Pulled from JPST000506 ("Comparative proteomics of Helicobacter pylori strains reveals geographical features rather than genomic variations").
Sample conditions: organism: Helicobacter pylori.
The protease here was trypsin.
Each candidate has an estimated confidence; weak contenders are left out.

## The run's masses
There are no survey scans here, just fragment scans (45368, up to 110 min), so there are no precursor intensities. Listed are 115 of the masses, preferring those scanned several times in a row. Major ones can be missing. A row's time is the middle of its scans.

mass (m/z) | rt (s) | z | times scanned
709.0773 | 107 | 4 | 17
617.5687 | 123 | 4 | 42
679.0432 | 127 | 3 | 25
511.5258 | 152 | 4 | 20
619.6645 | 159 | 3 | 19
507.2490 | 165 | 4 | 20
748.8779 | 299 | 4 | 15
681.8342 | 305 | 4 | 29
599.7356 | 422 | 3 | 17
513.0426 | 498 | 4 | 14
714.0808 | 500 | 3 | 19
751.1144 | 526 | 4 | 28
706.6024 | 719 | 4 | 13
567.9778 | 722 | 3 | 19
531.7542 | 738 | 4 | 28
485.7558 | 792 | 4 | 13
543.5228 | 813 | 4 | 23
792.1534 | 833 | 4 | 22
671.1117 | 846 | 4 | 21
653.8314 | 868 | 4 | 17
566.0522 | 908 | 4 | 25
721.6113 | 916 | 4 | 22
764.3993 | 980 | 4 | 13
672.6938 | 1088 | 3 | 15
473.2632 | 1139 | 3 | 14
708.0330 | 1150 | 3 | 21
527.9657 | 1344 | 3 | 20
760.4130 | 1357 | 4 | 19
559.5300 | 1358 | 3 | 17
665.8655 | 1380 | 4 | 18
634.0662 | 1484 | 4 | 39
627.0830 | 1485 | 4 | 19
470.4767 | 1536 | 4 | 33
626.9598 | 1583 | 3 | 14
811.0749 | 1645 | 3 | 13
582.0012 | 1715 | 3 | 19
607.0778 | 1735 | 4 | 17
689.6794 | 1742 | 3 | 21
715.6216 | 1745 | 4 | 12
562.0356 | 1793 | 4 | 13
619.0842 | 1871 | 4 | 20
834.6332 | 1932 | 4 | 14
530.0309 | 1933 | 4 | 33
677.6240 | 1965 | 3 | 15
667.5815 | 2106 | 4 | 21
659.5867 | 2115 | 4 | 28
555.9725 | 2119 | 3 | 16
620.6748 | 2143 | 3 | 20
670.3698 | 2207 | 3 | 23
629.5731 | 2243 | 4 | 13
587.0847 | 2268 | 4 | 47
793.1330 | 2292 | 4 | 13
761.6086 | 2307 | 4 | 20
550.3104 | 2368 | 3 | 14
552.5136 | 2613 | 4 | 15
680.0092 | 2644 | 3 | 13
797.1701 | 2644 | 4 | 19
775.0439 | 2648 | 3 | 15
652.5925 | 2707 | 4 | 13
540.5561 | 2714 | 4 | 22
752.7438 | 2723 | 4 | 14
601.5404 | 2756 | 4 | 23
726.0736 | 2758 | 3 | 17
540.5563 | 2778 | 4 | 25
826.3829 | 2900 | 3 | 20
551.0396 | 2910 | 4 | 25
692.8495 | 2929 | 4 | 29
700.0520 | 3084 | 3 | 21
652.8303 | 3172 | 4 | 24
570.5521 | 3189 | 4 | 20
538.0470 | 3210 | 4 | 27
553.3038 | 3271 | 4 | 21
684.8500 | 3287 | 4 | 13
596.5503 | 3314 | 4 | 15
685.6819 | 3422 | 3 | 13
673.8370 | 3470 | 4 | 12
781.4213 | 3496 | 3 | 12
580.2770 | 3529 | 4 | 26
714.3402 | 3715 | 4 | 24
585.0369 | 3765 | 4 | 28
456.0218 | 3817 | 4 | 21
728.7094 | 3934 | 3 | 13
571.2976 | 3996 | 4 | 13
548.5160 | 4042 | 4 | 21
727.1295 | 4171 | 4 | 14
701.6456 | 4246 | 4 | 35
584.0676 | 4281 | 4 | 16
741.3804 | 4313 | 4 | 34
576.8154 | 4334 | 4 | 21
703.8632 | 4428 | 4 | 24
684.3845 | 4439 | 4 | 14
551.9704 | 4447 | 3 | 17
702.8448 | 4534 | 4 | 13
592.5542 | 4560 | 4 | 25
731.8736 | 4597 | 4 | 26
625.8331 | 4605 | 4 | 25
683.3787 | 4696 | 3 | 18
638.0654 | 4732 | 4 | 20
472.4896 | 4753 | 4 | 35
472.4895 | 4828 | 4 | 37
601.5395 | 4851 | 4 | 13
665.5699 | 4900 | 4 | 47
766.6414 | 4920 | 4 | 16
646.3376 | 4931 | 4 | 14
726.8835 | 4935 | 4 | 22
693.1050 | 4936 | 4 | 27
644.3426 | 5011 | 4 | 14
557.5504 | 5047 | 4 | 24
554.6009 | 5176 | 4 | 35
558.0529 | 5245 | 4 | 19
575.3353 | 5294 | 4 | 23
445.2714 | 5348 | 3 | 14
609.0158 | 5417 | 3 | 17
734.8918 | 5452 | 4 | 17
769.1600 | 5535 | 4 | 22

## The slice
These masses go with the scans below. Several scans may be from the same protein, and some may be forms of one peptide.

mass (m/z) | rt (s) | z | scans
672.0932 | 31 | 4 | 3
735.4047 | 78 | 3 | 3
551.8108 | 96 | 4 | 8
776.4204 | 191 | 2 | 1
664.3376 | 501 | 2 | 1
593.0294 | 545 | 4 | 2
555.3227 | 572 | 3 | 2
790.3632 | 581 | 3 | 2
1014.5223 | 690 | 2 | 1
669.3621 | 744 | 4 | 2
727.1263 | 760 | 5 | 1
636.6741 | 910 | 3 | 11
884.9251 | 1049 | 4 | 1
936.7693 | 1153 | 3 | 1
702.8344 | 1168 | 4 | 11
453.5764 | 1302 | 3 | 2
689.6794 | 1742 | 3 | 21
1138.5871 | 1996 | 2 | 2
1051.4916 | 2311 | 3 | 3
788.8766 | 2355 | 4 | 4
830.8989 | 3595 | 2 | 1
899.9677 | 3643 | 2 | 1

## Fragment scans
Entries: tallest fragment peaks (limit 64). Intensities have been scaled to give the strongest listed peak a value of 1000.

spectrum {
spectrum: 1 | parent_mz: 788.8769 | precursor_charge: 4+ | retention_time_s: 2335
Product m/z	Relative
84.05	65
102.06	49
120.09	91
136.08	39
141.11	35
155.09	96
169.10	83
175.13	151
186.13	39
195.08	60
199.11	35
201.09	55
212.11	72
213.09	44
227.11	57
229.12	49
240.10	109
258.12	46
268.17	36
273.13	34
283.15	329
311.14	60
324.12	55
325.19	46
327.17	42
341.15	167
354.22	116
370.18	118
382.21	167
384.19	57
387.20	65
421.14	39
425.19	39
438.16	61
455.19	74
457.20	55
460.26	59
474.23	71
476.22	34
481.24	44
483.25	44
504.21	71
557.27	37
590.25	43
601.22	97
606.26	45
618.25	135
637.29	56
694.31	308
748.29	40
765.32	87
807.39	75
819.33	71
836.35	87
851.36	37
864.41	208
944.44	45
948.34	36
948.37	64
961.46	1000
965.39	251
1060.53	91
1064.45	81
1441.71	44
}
Annotation:
175.13  y1
195.08  b2-NH3
212.11  b2
273.13  y2-NH3
283.15  int. YF-CO
311.14  int. YF
324.12  b3-NH3
341.15  b3
370.18  y3-NH3
382.21  int. PANV
387.20  y3
425.19  int. NYF
438.16  b4-NH3
455.19  b4
457.20  y4-NH3
474.23  y4
481.24  y9 2+
504.21  int. PENY
590.25  a5
601.22  b5-NH3
618.25  b5
637.29  y5
694.31  y6
748.29  b6-NH3
765.32  b6
807.39  y7
819.33  b7-NH3
836.35  b7
864.41  y8
944.44  y9-NH3
948.37  b8-NH3
961.46  y9
965.39  b8
1060.53  y10
1064.45  b9
1441.71  y14
Proposed peptide: NPENYFAEVEQAAFTPANVVPGIGYSPDR
Reliability: 0.99
From: a variant or close relative of Catalase (katA, P77872)

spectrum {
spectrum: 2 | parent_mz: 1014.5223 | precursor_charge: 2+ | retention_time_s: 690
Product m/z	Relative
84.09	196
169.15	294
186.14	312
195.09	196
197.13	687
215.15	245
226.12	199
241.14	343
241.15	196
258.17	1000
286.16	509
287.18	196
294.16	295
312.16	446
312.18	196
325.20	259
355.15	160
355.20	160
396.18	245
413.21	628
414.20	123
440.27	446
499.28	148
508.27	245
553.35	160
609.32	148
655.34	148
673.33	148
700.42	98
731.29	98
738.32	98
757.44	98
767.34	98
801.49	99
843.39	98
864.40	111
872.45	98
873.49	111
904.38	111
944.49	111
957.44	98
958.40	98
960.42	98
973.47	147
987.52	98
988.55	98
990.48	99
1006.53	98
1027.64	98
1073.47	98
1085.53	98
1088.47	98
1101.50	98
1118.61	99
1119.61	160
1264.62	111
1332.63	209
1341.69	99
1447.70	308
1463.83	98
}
Annotation:
258.17  a2
286.16  b2
294.16  int. HGV
312.16  int. PVD
413.21  int. PVDT
440.27  y4
553.35  y5
700.42  y6
801.49  y7
987.52  y9
1101.50  y10-NH3
1118.61  y10
1447.70  y13
Proposed peptide: WVVPVDTIMDATFIHGVK
Reliability: 0.90
From: Glycosyltransferase family 25 protein (HK440_03470, A0AAE7ARY0)

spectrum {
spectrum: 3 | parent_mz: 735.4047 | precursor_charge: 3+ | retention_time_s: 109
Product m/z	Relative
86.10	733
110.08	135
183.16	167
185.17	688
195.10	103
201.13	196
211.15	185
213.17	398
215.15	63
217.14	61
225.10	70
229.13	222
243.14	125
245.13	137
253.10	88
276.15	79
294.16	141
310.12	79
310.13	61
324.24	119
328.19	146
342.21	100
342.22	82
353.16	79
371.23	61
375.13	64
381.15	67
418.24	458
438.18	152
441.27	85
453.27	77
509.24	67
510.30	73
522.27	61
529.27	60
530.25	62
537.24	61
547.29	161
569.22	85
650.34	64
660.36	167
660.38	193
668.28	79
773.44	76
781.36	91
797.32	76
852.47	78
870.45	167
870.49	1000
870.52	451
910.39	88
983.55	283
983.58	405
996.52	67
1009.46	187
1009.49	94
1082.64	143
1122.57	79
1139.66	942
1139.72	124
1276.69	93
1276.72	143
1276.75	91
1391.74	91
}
Annotation:
185.17  a2
213.17  b2
225.10  int. DH-CO
243.14  int. IE
245.13  y2-NH3
253.10  int. DH
294.16  int. HGV
310.12  int. DHG
328.19  int. VID
342.21  int. IDL
375.13  int. MGAD
381.15  int. GADH
418.24  y4
441.27  b4
453.27  int. PIIE
510.30  int. PIIEG
529.27  y5-H2O
530.25  y5-NH3
547.29  y5
660.36  y6
773.44  y7
852.47  y8-H2O
870.52  y8
983.58  y9
996.52  y19 2+
1082.64  y10
1122.57  b11
1139.66  y11
1276.75  y12
1391.74  y13
Proposed peptide: IVIDLMGADHGVLPIIEGVSR
Reliability: 0.99
From: a variant or close relative of Phosphate acyltransferase (plsX, O24993)

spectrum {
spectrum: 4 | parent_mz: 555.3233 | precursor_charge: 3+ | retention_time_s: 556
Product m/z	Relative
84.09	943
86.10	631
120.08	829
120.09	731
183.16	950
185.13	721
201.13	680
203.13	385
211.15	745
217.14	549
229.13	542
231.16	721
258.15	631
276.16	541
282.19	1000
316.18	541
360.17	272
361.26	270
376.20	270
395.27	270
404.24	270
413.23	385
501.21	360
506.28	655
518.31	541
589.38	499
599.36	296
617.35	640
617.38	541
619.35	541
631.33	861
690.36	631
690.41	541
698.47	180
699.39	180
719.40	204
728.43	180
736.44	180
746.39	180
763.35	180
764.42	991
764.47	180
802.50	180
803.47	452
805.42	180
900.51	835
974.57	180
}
Annotation:
258.15  y2-H2O
276.16  y2
282.19  int. PLA
361.26  a3
395.27  int. PLAL
506.28  y4
518.31  b4
589.38  a5
599.36  b5-H2O
617.35  b5
619.35  y5
690.41  y6
736.44  a6
764.42  b6
803.47  y7
900.51  y8
974.57  b8
Proposed peptide: KLFEVFPLALMVEK
Reliability: 0.99
From: Fructose-1,6-bisphosphatase class 1 (fbp, A0A0L0Q431)

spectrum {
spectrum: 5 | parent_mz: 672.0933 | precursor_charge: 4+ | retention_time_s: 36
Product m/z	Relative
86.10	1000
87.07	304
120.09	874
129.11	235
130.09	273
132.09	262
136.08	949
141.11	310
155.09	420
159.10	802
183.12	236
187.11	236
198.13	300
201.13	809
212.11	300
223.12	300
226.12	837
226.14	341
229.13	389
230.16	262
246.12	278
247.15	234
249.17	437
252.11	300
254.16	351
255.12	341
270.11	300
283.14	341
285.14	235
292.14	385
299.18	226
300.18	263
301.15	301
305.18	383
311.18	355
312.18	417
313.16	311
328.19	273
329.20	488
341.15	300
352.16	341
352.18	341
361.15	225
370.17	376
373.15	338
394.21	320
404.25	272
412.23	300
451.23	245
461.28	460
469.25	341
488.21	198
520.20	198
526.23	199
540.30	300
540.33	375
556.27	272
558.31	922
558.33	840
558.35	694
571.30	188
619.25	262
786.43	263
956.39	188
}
Annotation: -
Proposed peptide: none found

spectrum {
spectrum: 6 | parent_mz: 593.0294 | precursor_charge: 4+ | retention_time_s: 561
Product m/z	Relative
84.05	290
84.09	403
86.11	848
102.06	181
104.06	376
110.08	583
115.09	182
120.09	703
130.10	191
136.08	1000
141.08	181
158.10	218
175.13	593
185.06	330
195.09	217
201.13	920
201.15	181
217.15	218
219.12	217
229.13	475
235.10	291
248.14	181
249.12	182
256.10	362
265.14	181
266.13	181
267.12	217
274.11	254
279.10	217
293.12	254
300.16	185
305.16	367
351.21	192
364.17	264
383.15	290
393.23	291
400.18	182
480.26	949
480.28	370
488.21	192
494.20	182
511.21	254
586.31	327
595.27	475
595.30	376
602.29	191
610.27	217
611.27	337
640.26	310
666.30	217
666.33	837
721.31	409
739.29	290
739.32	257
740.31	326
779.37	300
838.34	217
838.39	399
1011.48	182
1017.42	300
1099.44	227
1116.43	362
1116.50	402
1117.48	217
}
Annotation:
158.10  y1-NH3
201.13  a2
229.13  b2
300.16  int. LAD
305.16  y2-NH3
383.15  int. MNH
393.23  y3
480.26  y4
511.21  int. MNHQ
595.27  y5
611.27  b5
666.33  y6
721.31  b6-H2O
739.32  b6
838.39  b7
1011.48  y9
1099.44  b9-NH3
1116.50  b9
Proposed peptide: VEMNHQVYDIETMLADSAFR
Reliability: 0.99
From: Flagellar motor protein (BB413_06225, A0A024C633)

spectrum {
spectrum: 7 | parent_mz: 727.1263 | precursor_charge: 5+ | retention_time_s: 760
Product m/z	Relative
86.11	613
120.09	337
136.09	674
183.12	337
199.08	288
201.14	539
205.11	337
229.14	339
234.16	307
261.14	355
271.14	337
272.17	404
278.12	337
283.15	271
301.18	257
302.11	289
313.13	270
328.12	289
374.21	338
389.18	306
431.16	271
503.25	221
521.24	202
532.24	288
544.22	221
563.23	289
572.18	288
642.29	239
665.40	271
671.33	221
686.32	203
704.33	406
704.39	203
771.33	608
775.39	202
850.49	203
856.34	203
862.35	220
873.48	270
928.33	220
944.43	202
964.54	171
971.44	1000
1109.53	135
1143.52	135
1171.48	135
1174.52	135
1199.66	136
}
Annotation: -
Proposed peptide: no confident match

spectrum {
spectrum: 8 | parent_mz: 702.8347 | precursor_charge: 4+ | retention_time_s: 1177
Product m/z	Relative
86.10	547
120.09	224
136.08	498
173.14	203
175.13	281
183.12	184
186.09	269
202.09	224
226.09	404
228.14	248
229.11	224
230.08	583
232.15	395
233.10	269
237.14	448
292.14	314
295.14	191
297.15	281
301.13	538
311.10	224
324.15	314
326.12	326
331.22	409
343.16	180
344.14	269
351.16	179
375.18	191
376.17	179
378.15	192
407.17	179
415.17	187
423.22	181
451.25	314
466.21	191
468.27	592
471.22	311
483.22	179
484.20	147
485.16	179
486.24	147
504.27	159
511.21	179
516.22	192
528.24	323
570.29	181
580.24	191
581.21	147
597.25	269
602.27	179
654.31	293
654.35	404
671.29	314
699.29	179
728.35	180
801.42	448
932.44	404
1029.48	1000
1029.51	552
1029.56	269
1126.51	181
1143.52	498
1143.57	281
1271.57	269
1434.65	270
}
Annotation:
230.08  b2
232.15  y2
301.13  b3
331.22  y3
376.17  int. PMF
415.17  b4
451.25  y4-NH3
468.27  y4
471.22  int. FWH
511.21  b5-NH3
528.24  b5
570.29  int. FWHV
597.25  b6-H2O
654.35  y5
728.35  b7
801.42  y6
932.44  y7
1029.51  y8
1126.51  y9-NH3
1143.57  y9
1271.57  y10
1434.65  y11
Proposed peptide: NDANLSLATIEMTYQNPMFWHVGR
Reliability: 0.99
From: DNA replication regulator family protein (HG562_06025, A0AAE4W849)

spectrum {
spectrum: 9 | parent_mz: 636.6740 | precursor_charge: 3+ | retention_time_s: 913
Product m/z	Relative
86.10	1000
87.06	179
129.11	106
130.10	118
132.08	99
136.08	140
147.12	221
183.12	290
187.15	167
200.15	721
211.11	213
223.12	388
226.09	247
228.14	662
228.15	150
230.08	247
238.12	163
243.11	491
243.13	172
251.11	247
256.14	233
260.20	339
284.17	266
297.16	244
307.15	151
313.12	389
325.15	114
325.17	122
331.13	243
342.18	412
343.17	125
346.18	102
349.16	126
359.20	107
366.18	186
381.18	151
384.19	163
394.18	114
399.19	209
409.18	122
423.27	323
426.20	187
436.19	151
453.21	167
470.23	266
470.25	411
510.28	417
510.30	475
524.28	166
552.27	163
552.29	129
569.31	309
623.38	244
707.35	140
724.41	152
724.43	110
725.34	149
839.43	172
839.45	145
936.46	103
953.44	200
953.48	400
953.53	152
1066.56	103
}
Annotation:
200.15  a2
211.11  b2-NH3
228.14  b2
260.20  y2
313.12  int. NDT-H2O
325.15  b3-NH3
331.13  int. NDT
342.18  b3
343.17  int. IND
423.27  y3
453.21  b4-NH3
470.23  b4
510.30  y4
552.27  b5-NH3
569.31  b5
623.38  y5
724.43  y6
725.34  b7-H2O
839.45  y7
936.46  y8-NH3
953.48  y8
1066.56  y9
Proposed peptide: NLNQVSSVINDTISYLK
Reliability: 0.99
From: Outer membrane protein (F7218_00640, A0A7K1NYW6)

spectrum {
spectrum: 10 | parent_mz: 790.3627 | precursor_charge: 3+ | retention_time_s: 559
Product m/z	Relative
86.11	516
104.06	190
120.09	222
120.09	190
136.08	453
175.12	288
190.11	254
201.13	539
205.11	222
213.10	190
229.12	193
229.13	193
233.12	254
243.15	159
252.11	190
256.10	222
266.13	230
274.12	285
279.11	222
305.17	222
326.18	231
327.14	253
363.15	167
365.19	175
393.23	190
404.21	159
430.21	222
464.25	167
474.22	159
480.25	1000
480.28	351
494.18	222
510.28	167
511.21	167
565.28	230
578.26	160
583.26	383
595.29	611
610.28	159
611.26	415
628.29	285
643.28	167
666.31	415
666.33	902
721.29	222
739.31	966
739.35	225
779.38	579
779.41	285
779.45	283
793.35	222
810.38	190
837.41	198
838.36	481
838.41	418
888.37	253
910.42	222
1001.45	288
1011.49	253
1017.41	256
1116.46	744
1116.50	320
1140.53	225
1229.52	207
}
Same neutral mass as scan 6, at another charge and at about the same time. The peaks in common include that scan's b2, b5, b6, b7, y3, y4, y6 and y9.
Annotation:
175.12  y1
201.13  a2
229.12  b2
252.11  int. NH
266.13  int. HQ
393.23  y3
480.25  y4
511.21  int. MNHQ
578.26  y5-NH3
595.29  y5
611.26  b5
666.33  y6
721.29  b6-H2O
739.31  b6
779.41  y7
838.41  b7
910.42  y8
1001.45  b8
1011.49  y9
1116.46  b9
1140.53  y10
1229.52  b10
Proposed peptide: VEMNHQVYDIETMLADSAFR
Reliability: 0.99
From: Flagellar motor protein (BB413_06225, A0A024C633)

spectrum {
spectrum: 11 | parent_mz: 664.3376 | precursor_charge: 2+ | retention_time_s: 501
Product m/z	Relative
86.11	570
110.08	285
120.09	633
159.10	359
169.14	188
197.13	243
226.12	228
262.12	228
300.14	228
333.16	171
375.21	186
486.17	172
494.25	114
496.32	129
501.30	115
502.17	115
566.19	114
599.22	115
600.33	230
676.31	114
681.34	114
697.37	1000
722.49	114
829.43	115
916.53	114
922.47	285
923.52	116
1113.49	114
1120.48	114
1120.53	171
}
Annotation: -
Proposed peptide: no reliable match

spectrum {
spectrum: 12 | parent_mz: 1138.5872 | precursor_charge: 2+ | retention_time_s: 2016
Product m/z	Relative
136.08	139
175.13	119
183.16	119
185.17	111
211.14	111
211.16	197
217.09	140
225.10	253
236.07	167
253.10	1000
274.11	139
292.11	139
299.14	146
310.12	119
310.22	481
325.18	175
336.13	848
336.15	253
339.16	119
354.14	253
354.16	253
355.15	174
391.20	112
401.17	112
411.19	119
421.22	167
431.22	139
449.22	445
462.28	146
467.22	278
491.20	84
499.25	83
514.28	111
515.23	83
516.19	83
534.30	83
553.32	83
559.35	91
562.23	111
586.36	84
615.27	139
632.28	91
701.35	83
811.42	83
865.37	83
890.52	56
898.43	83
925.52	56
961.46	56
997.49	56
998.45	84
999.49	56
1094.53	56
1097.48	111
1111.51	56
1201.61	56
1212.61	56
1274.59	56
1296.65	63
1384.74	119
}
Annotation:
136.08  Y immonium
211.14  int. LP
225.10  a2
253.10  b2
336.13  b3-H2O
354.14  b3
391.20  int. LYN
449.22  b4-H2O
462.28  y4
467.22  b4
586.36  int. PLVLY
811.42  y7
898.43  y8
997.49  y9
1094.53  y10-NH3
1111.51  y10
1274.59  y11
Proposed peptide: DHTLLPLVLYNVSGEYAMLK
Reliability: 0.90
From: a variant or close relative of Delta-aminolevulinic acid dehydratase (BB468_06085, A0AB36S2Q9)

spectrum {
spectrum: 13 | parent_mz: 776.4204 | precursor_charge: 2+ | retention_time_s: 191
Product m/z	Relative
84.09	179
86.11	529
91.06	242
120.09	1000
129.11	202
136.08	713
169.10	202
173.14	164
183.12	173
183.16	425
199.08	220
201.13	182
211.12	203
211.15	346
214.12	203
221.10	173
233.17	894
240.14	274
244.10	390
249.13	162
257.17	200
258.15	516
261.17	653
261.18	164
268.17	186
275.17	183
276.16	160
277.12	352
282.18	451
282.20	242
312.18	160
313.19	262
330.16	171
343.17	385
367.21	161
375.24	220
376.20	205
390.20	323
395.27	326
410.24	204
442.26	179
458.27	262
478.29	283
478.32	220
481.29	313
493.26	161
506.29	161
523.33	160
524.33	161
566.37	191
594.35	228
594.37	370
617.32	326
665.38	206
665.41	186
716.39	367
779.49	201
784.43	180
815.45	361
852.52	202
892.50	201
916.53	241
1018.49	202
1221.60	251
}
Annotation:
233.17  a2
258.15  y2-H2O
261.17  b2
276.16  y2
375.24  y3
390.20  b3
410.24  y7 2+
458.27  y4-CH4SO
617.32  y5-H2O
852.52  y8-CH4SO
916.53  y8
Proposed peptide: LFEVFPLALM[Oxidation]VEK
Reliability: 0.90
From: Fructose-1,6-bisphosphatase class 1 (fbp, A0A0L0Q431)

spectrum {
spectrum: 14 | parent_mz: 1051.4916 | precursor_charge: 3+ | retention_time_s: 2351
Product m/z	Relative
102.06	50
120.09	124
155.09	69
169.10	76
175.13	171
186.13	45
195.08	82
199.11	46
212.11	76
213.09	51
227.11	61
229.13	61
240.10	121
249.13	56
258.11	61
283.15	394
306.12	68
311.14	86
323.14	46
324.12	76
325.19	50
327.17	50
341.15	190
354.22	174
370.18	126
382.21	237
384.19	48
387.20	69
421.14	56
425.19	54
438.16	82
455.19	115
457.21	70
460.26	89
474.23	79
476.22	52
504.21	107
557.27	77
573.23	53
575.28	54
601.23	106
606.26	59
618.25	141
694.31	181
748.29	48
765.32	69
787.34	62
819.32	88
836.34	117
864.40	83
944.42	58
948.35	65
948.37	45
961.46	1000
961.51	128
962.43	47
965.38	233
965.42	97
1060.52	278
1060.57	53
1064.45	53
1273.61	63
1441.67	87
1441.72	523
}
The same neutral mass as scan 1, in a different charge state and at about the same time. Shared peaks include scan 1's b9, y3, y4, y6, y8, y9, y10 and y14.
Annotation:
195.08  b2-NH3
212.11  b2
323.14  b3-H2O
324.12  b3-NH3
341.15  b3
370.18  y3-NH3
387.20  y3
438.16  b4-NH3
455.19  b4
457.21  y4-NH3
474.23  y4
504.21  int. PENY
575.28  int. PGIGYS
601.23  b5-NH3
618.25  b5
694.31  y6
748.29  b6-NH3
765.32  b6
819.32  b7-NH3
836.34  b7
864.40  y8
944.42  y9-NH3
948.37  b8-NH3
961.46  y9
965.38  b8
1060.52  y10
1064.45  b9
1273.61  y12
1441.72  y14
Proposed peptide: NPENYFAEVEQAAFTPANVVPGIGYSPDR
Reliability: 0.99
From: a variant or close relative of Catalase (katA, P77872)

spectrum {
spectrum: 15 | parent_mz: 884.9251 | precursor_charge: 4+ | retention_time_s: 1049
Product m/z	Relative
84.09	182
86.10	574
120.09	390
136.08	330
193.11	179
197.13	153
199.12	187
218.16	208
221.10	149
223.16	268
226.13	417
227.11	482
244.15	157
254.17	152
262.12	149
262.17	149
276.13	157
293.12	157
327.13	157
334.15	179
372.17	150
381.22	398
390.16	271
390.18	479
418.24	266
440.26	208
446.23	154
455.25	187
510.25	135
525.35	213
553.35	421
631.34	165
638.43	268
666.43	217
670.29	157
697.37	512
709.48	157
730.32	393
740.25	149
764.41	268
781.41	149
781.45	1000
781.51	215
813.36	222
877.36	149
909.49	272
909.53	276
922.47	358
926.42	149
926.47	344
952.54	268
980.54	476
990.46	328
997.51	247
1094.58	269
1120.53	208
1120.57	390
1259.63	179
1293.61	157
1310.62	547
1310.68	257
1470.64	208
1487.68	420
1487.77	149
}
Annotation:
218.16  y2
254.17  b2
381.22  y3
418.24  b8-NH3 2+
440.26  b4
455.25  b9 2+
510.25  y4
525.35  a5
553.35  b5
638.43  a6
666.43  b6
730.32  y6
764.41  b7-NH3
781.45  b7
877.36  y7
909.53  b9
926.47  y8-CH4SO
980.54  b10
990.46  y8
997.51  y9-CH4SO
1094.58  b11
1293.61  b13-NH3
1310.68  b13
Proposed peptide: RPSVLLDAGANTDC[Carbamidomethyl]KPEYLIDFALM[Oxidation]GYEYAK
Reliability: 0.99
From: Phosphate acyltransferase (plsX, O24993)

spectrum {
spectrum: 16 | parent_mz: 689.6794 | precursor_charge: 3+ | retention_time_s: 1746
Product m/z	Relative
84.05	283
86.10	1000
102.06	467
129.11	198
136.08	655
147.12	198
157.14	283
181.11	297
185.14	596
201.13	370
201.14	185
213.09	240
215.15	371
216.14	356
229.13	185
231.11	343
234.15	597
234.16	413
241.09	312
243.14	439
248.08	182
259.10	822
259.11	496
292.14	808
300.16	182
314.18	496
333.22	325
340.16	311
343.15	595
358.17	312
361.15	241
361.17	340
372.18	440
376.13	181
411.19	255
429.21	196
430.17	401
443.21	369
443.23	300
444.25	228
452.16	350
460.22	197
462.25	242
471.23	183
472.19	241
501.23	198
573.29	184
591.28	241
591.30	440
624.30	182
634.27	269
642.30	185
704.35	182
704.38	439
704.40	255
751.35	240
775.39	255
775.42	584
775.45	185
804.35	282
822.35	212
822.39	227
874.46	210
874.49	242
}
Annotation:
216.14  y2-H2O
234.15  y2
292.14  b2
300.16  int. EVA
333.22  y3
358.17  int. EEV
361.15  int. C[Carbamidomethyl]SI
372.18  int. IEE
376.13  int. QC[Carbamidomethyl]S
429.21  int. EEVA
443.21  int. AIEE
444.25  y4-H2O
452.16  b3
460.22  int. C[Carbamidomethyl]SIV
462.25  y4
573.29  y5-H2O
591.30  y5
634.27  b5-H2O
704.38  y6
751.35  b6
775.42  y7
804.35  b7-H2O
822.39  b7
874.49  y8
Proposed peptide: YQC[Carbamidomethyl]SIVAIEEVALEEVSK
Reliability: 0.99
From: UTP--glucose-1-phosphate uridylyltransferase (galU, A0A0K9MLR4)

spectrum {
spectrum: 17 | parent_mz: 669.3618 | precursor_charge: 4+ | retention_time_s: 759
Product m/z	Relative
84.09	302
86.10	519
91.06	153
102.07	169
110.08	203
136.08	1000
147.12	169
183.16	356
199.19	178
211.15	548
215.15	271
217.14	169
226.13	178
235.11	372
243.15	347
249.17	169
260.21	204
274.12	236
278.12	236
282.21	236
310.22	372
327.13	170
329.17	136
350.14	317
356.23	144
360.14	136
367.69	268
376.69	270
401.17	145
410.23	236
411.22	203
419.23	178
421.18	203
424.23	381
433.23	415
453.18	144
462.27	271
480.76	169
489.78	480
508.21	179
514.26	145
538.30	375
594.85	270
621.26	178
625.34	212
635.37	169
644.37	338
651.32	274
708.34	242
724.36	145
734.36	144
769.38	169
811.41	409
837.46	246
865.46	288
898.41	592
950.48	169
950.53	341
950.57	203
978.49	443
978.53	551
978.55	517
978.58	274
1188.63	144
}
Compared with scan 12, the neutral mass is about 398.26 Da heavier. Recurring here: scan 12's y4, y7 and y8. Moved by the same mass: that scan's b4 to 865.46 (b7 here).
Annotation:
215.15  a2
260.21  y2
310.22  int. PLV
367.69  b6-H2O 2+
376.69  b6 2+
421.18  int. GEYA
424.23  b7-H2O 2+
433.23  b7 2+
462.27  y4
480.76  b8-H2O 2+
489.78  b8 2+
514.26  b4
538.30  b9 2+
594.85  b10 2+
625.34  y5
635.37  b11-H2O 2+
644.37  b11 2+
651.32  b5
734.36  b6-H2O
811.41  y7
837.46  a7
865.46  b7
898.41  y8
950.53  a8
978.53  b8
1188.63  b10
Proposed peptide: EIRDHTLLPLVLYNVSGEYAMLK
Reliability: 0.99
From: a variant or close relative of Delta-aminolevulinic acid dehydratase (BB468_06085, A0AB36S2Q9)

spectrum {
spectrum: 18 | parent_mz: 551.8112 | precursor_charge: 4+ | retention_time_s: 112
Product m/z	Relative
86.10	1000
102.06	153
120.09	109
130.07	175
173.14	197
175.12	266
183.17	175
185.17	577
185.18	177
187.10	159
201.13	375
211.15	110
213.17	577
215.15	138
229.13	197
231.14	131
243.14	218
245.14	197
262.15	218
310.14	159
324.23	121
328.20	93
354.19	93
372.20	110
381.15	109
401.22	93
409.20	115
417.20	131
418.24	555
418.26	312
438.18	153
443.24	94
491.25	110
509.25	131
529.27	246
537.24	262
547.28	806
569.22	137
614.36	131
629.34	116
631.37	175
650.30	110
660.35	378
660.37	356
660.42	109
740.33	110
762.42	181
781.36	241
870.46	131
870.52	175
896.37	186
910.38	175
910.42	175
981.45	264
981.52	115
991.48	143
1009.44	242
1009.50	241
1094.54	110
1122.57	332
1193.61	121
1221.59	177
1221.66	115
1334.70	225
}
Same neutral mass as scan 3, at another charge and at about the same time. Recurring here: that scan's b2, b11, y4, y5, y6 and y8.
Annotation:
175.12  y1
185.17  a2
213.17  b2
245.14  y2-NH3
262.15  y2
324.23  int. LPI
381.15  int. GADH
401.22  y4-NH3
418.24  y4
529.27  y5-H2O
547.28  y5
660.37  y6
870.52  y8
1122.57  b11
1221.66  b12
1334.70  b13
Proposed peptide: IVIDLMGADHGVLPIIEGVSR
Reliability: 0.90
From: a variant or close relative of Phosphate acyltransferase (plsX, O24993)

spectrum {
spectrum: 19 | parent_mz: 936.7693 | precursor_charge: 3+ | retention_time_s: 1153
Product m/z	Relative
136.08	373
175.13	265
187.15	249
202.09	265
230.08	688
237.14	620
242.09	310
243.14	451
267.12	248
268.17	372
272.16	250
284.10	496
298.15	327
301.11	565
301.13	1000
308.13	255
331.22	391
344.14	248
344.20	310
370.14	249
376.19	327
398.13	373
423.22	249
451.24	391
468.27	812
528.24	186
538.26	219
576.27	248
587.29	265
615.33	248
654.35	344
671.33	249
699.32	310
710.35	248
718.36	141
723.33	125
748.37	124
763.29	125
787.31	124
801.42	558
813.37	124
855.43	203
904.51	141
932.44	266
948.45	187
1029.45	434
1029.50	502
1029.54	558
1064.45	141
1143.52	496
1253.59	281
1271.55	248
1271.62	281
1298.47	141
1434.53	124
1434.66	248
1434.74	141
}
Same neutral mass as scan 8, in a different charge state and at about the same time. Shared peaks include scan 8's b5, y3, y4, y5, y6, y7, y8 and y11.
Annotation:
230.08  b2
272.16  int. SLA
301.11  b3
331.22  y3
398.13  b4-NH3
451.24  y4-NH3
468.27  y4
528.24  b5
654.35  y5
710.35  b7-H2O
801.42  y6
932.44  y7
1029.50  y8
1143.52  y9
1271.62  y10
1434.66  y11
Proposed peptide: NDANLSLATIEMTYQNPMFWHVGR
Reliability: 0.99
From: DNA replication regulator family protein (HG562_06025, A0AAE4W849)

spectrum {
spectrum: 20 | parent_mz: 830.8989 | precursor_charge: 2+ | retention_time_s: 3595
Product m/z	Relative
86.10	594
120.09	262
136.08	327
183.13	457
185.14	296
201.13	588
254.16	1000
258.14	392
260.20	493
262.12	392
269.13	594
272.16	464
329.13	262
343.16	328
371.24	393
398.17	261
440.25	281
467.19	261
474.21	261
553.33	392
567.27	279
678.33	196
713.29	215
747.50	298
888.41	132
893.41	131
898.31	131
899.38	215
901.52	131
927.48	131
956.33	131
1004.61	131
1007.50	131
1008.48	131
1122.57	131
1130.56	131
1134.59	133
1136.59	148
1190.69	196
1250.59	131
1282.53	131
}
Annotation: -
Proposed peptide: no confident match

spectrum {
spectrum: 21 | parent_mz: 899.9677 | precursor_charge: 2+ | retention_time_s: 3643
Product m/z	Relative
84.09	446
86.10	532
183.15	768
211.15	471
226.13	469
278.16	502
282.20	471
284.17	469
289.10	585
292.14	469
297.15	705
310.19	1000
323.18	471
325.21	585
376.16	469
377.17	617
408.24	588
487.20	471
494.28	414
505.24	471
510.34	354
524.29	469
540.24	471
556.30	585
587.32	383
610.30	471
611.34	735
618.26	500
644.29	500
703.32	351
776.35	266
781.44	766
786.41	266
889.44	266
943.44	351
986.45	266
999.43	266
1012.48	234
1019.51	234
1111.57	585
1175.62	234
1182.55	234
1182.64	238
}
Annotation: -
Proposed peptide: none found

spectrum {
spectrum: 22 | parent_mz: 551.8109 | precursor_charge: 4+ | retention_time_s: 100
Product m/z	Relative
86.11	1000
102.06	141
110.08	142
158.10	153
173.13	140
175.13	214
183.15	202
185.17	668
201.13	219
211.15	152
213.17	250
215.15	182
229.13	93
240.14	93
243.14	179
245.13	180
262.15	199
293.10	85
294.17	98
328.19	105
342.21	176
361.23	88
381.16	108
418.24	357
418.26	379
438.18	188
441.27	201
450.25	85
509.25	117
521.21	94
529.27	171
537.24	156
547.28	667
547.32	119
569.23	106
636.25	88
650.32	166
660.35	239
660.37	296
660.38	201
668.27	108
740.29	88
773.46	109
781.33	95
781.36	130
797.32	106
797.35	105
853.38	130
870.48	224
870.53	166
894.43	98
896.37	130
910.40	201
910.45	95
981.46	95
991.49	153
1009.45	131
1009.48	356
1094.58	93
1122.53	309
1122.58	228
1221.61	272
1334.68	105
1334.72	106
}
Same precursor as scan 18 and at about the same time. Shared peaks include scan 18's b2, b11, b13, y2, y4, y5 and y6.
Annotation:
185.17  a2
213.17  b2
245.13  y2-NH3
262.15  y2
328.19  int. VID
361.23  y3
381.16  int. GADH
418.24  y4
441.27  b4
529.27  y5-H2O
547.28  y5
547.32  p-H2O 4+
660.37  y6
773.46  y7
870.48  y8
910.45  b9-H2O
1094.58  a11
1122.58  b11
1221.61  b12
1334.72  b13
Proposed peptide: IVIDLMGADHGVLPIIEGVSR
Reliability: 0.99
From: a variant or close relative of Phosphate acyltransferase (plsX, O24993)

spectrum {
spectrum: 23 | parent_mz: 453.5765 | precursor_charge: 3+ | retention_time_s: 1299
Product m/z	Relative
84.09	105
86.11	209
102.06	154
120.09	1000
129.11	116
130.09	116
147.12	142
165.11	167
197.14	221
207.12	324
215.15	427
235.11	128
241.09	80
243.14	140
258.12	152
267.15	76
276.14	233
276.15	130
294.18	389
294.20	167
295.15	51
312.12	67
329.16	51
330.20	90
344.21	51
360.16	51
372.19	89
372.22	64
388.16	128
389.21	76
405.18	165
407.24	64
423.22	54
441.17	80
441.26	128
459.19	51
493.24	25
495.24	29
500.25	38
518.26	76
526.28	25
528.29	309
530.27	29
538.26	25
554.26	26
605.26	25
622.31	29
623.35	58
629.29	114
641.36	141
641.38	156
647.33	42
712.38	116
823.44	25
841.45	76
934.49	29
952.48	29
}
Annotation:
215.15  a2
243.14  b2
294.18  y2
372.19  b3-H2O
405.18  int. FQE
441.26  y3
500.25  b4-H2O
518.26  b4
528.29  y4
623.35  y5-H2O
629.29  b5-H2O
641.36  y5
647.33  b5
712.38  y6
823.44  y7-H2O
841.45  y7
952.48  y8-NH3
Proposed peptide: EIFQEALSFFK
Reliability: 0.99
From: Periplasmic protein (HPKE_12870, A0A7G1HNW4)

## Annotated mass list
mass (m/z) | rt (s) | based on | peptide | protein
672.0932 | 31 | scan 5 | unknown | -
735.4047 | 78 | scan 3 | IVIDLMGADHGVLPIIEGVSR | a variant or close relative of plsX
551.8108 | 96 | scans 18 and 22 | IVIDLMGADHGVLPIIEGVSR | a variant or close relative of plsX
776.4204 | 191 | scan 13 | LFEVFPLALM[Oxidation]VEK | fbp
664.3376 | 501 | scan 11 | unknown | -
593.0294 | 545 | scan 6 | VEMNHQVYDIETMLADSAFR | Flagellar motor protein (A0A024C633)
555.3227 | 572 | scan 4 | KLFEVFPLALMVEK | fbp
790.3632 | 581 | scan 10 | VEMNHQVYDIETMLADSAFR | Flagellar motor protein (A0A024C633)
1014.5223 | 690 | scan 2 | WVVPVDTIMDATFIHGVK | Glycosyltransferase family 25 protein (A0AAE7ARY0)
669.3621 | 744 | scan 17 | EIRDHTLLPLVLYNVSGEYAMLK | a variant or close relative of Delta-aminolevulinic acid dehydratase (A0AB36S2Q9)
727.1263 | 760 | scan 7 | unknown | -
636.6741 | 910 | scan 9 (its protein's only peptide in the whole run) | NLNQVSSVINDTISYLK | Outer membrane protein (A0A7K1NYW6) (rests on one peptide)
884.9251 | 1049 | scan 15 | RPSVLLDAGANTDC[Carbamidomethyl]KPEYLIDFALM[Oxidation]GYEYAK | plsX
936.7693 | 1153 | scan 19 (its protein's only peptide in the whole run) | NDANLSLATIEMTYQNPMFWHVGR | DNA replication regulator family protein (A0AAE4W849) (rests on one peptide)
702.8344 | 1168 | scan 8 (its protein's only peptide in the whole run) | NDANLSLATIEMTYQNPMFWHVGR | DNA replication regulator family protein (A0AAE4W849) (rests on one peptide)
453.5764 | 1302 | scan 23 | EIFQEALSFFK | Periplasmic protein (A0A7G1HNW4)
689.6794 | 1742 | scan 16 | YQC[Carbamidomethyl]SIVAIEEVALEEVSK | galU
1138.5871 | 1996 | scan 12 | DHTLLPLVLYNVSGEYAMLK | a variant or close relative of Delta-aminolevulinic acid dehydratase (A0AB36S2Q9)
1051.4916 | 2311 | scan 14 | NPENYFAEVEQAAFTPANVVPGIGYSPDR | a variant or close relative of katA
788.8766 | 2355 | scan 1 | NPENYFAEVEQAAFTPANVVPGIGYSPDR | a variant or close relative of katA
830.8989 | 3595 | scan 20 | unknown | -
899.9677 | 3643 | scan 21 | unknown | -

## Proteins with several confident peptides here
- Scans 3, 15, 18 and 22: 2 peptides of Phosphate acyltransferase (plsX, O24993) or of its close relatives.
- Scans 4 and 13: 2 peptides of Fructose-1,6-bisphosphatase class 1 (fbp, A0A0L0Q431). These scans cover residues 229-242 of its 290 residues.
- Scans 12 and 17: 2 peptides of Delta-aminolevulinic acid dehydratase (BB468_06085, A0AB36S2Q9) or of its close relatives.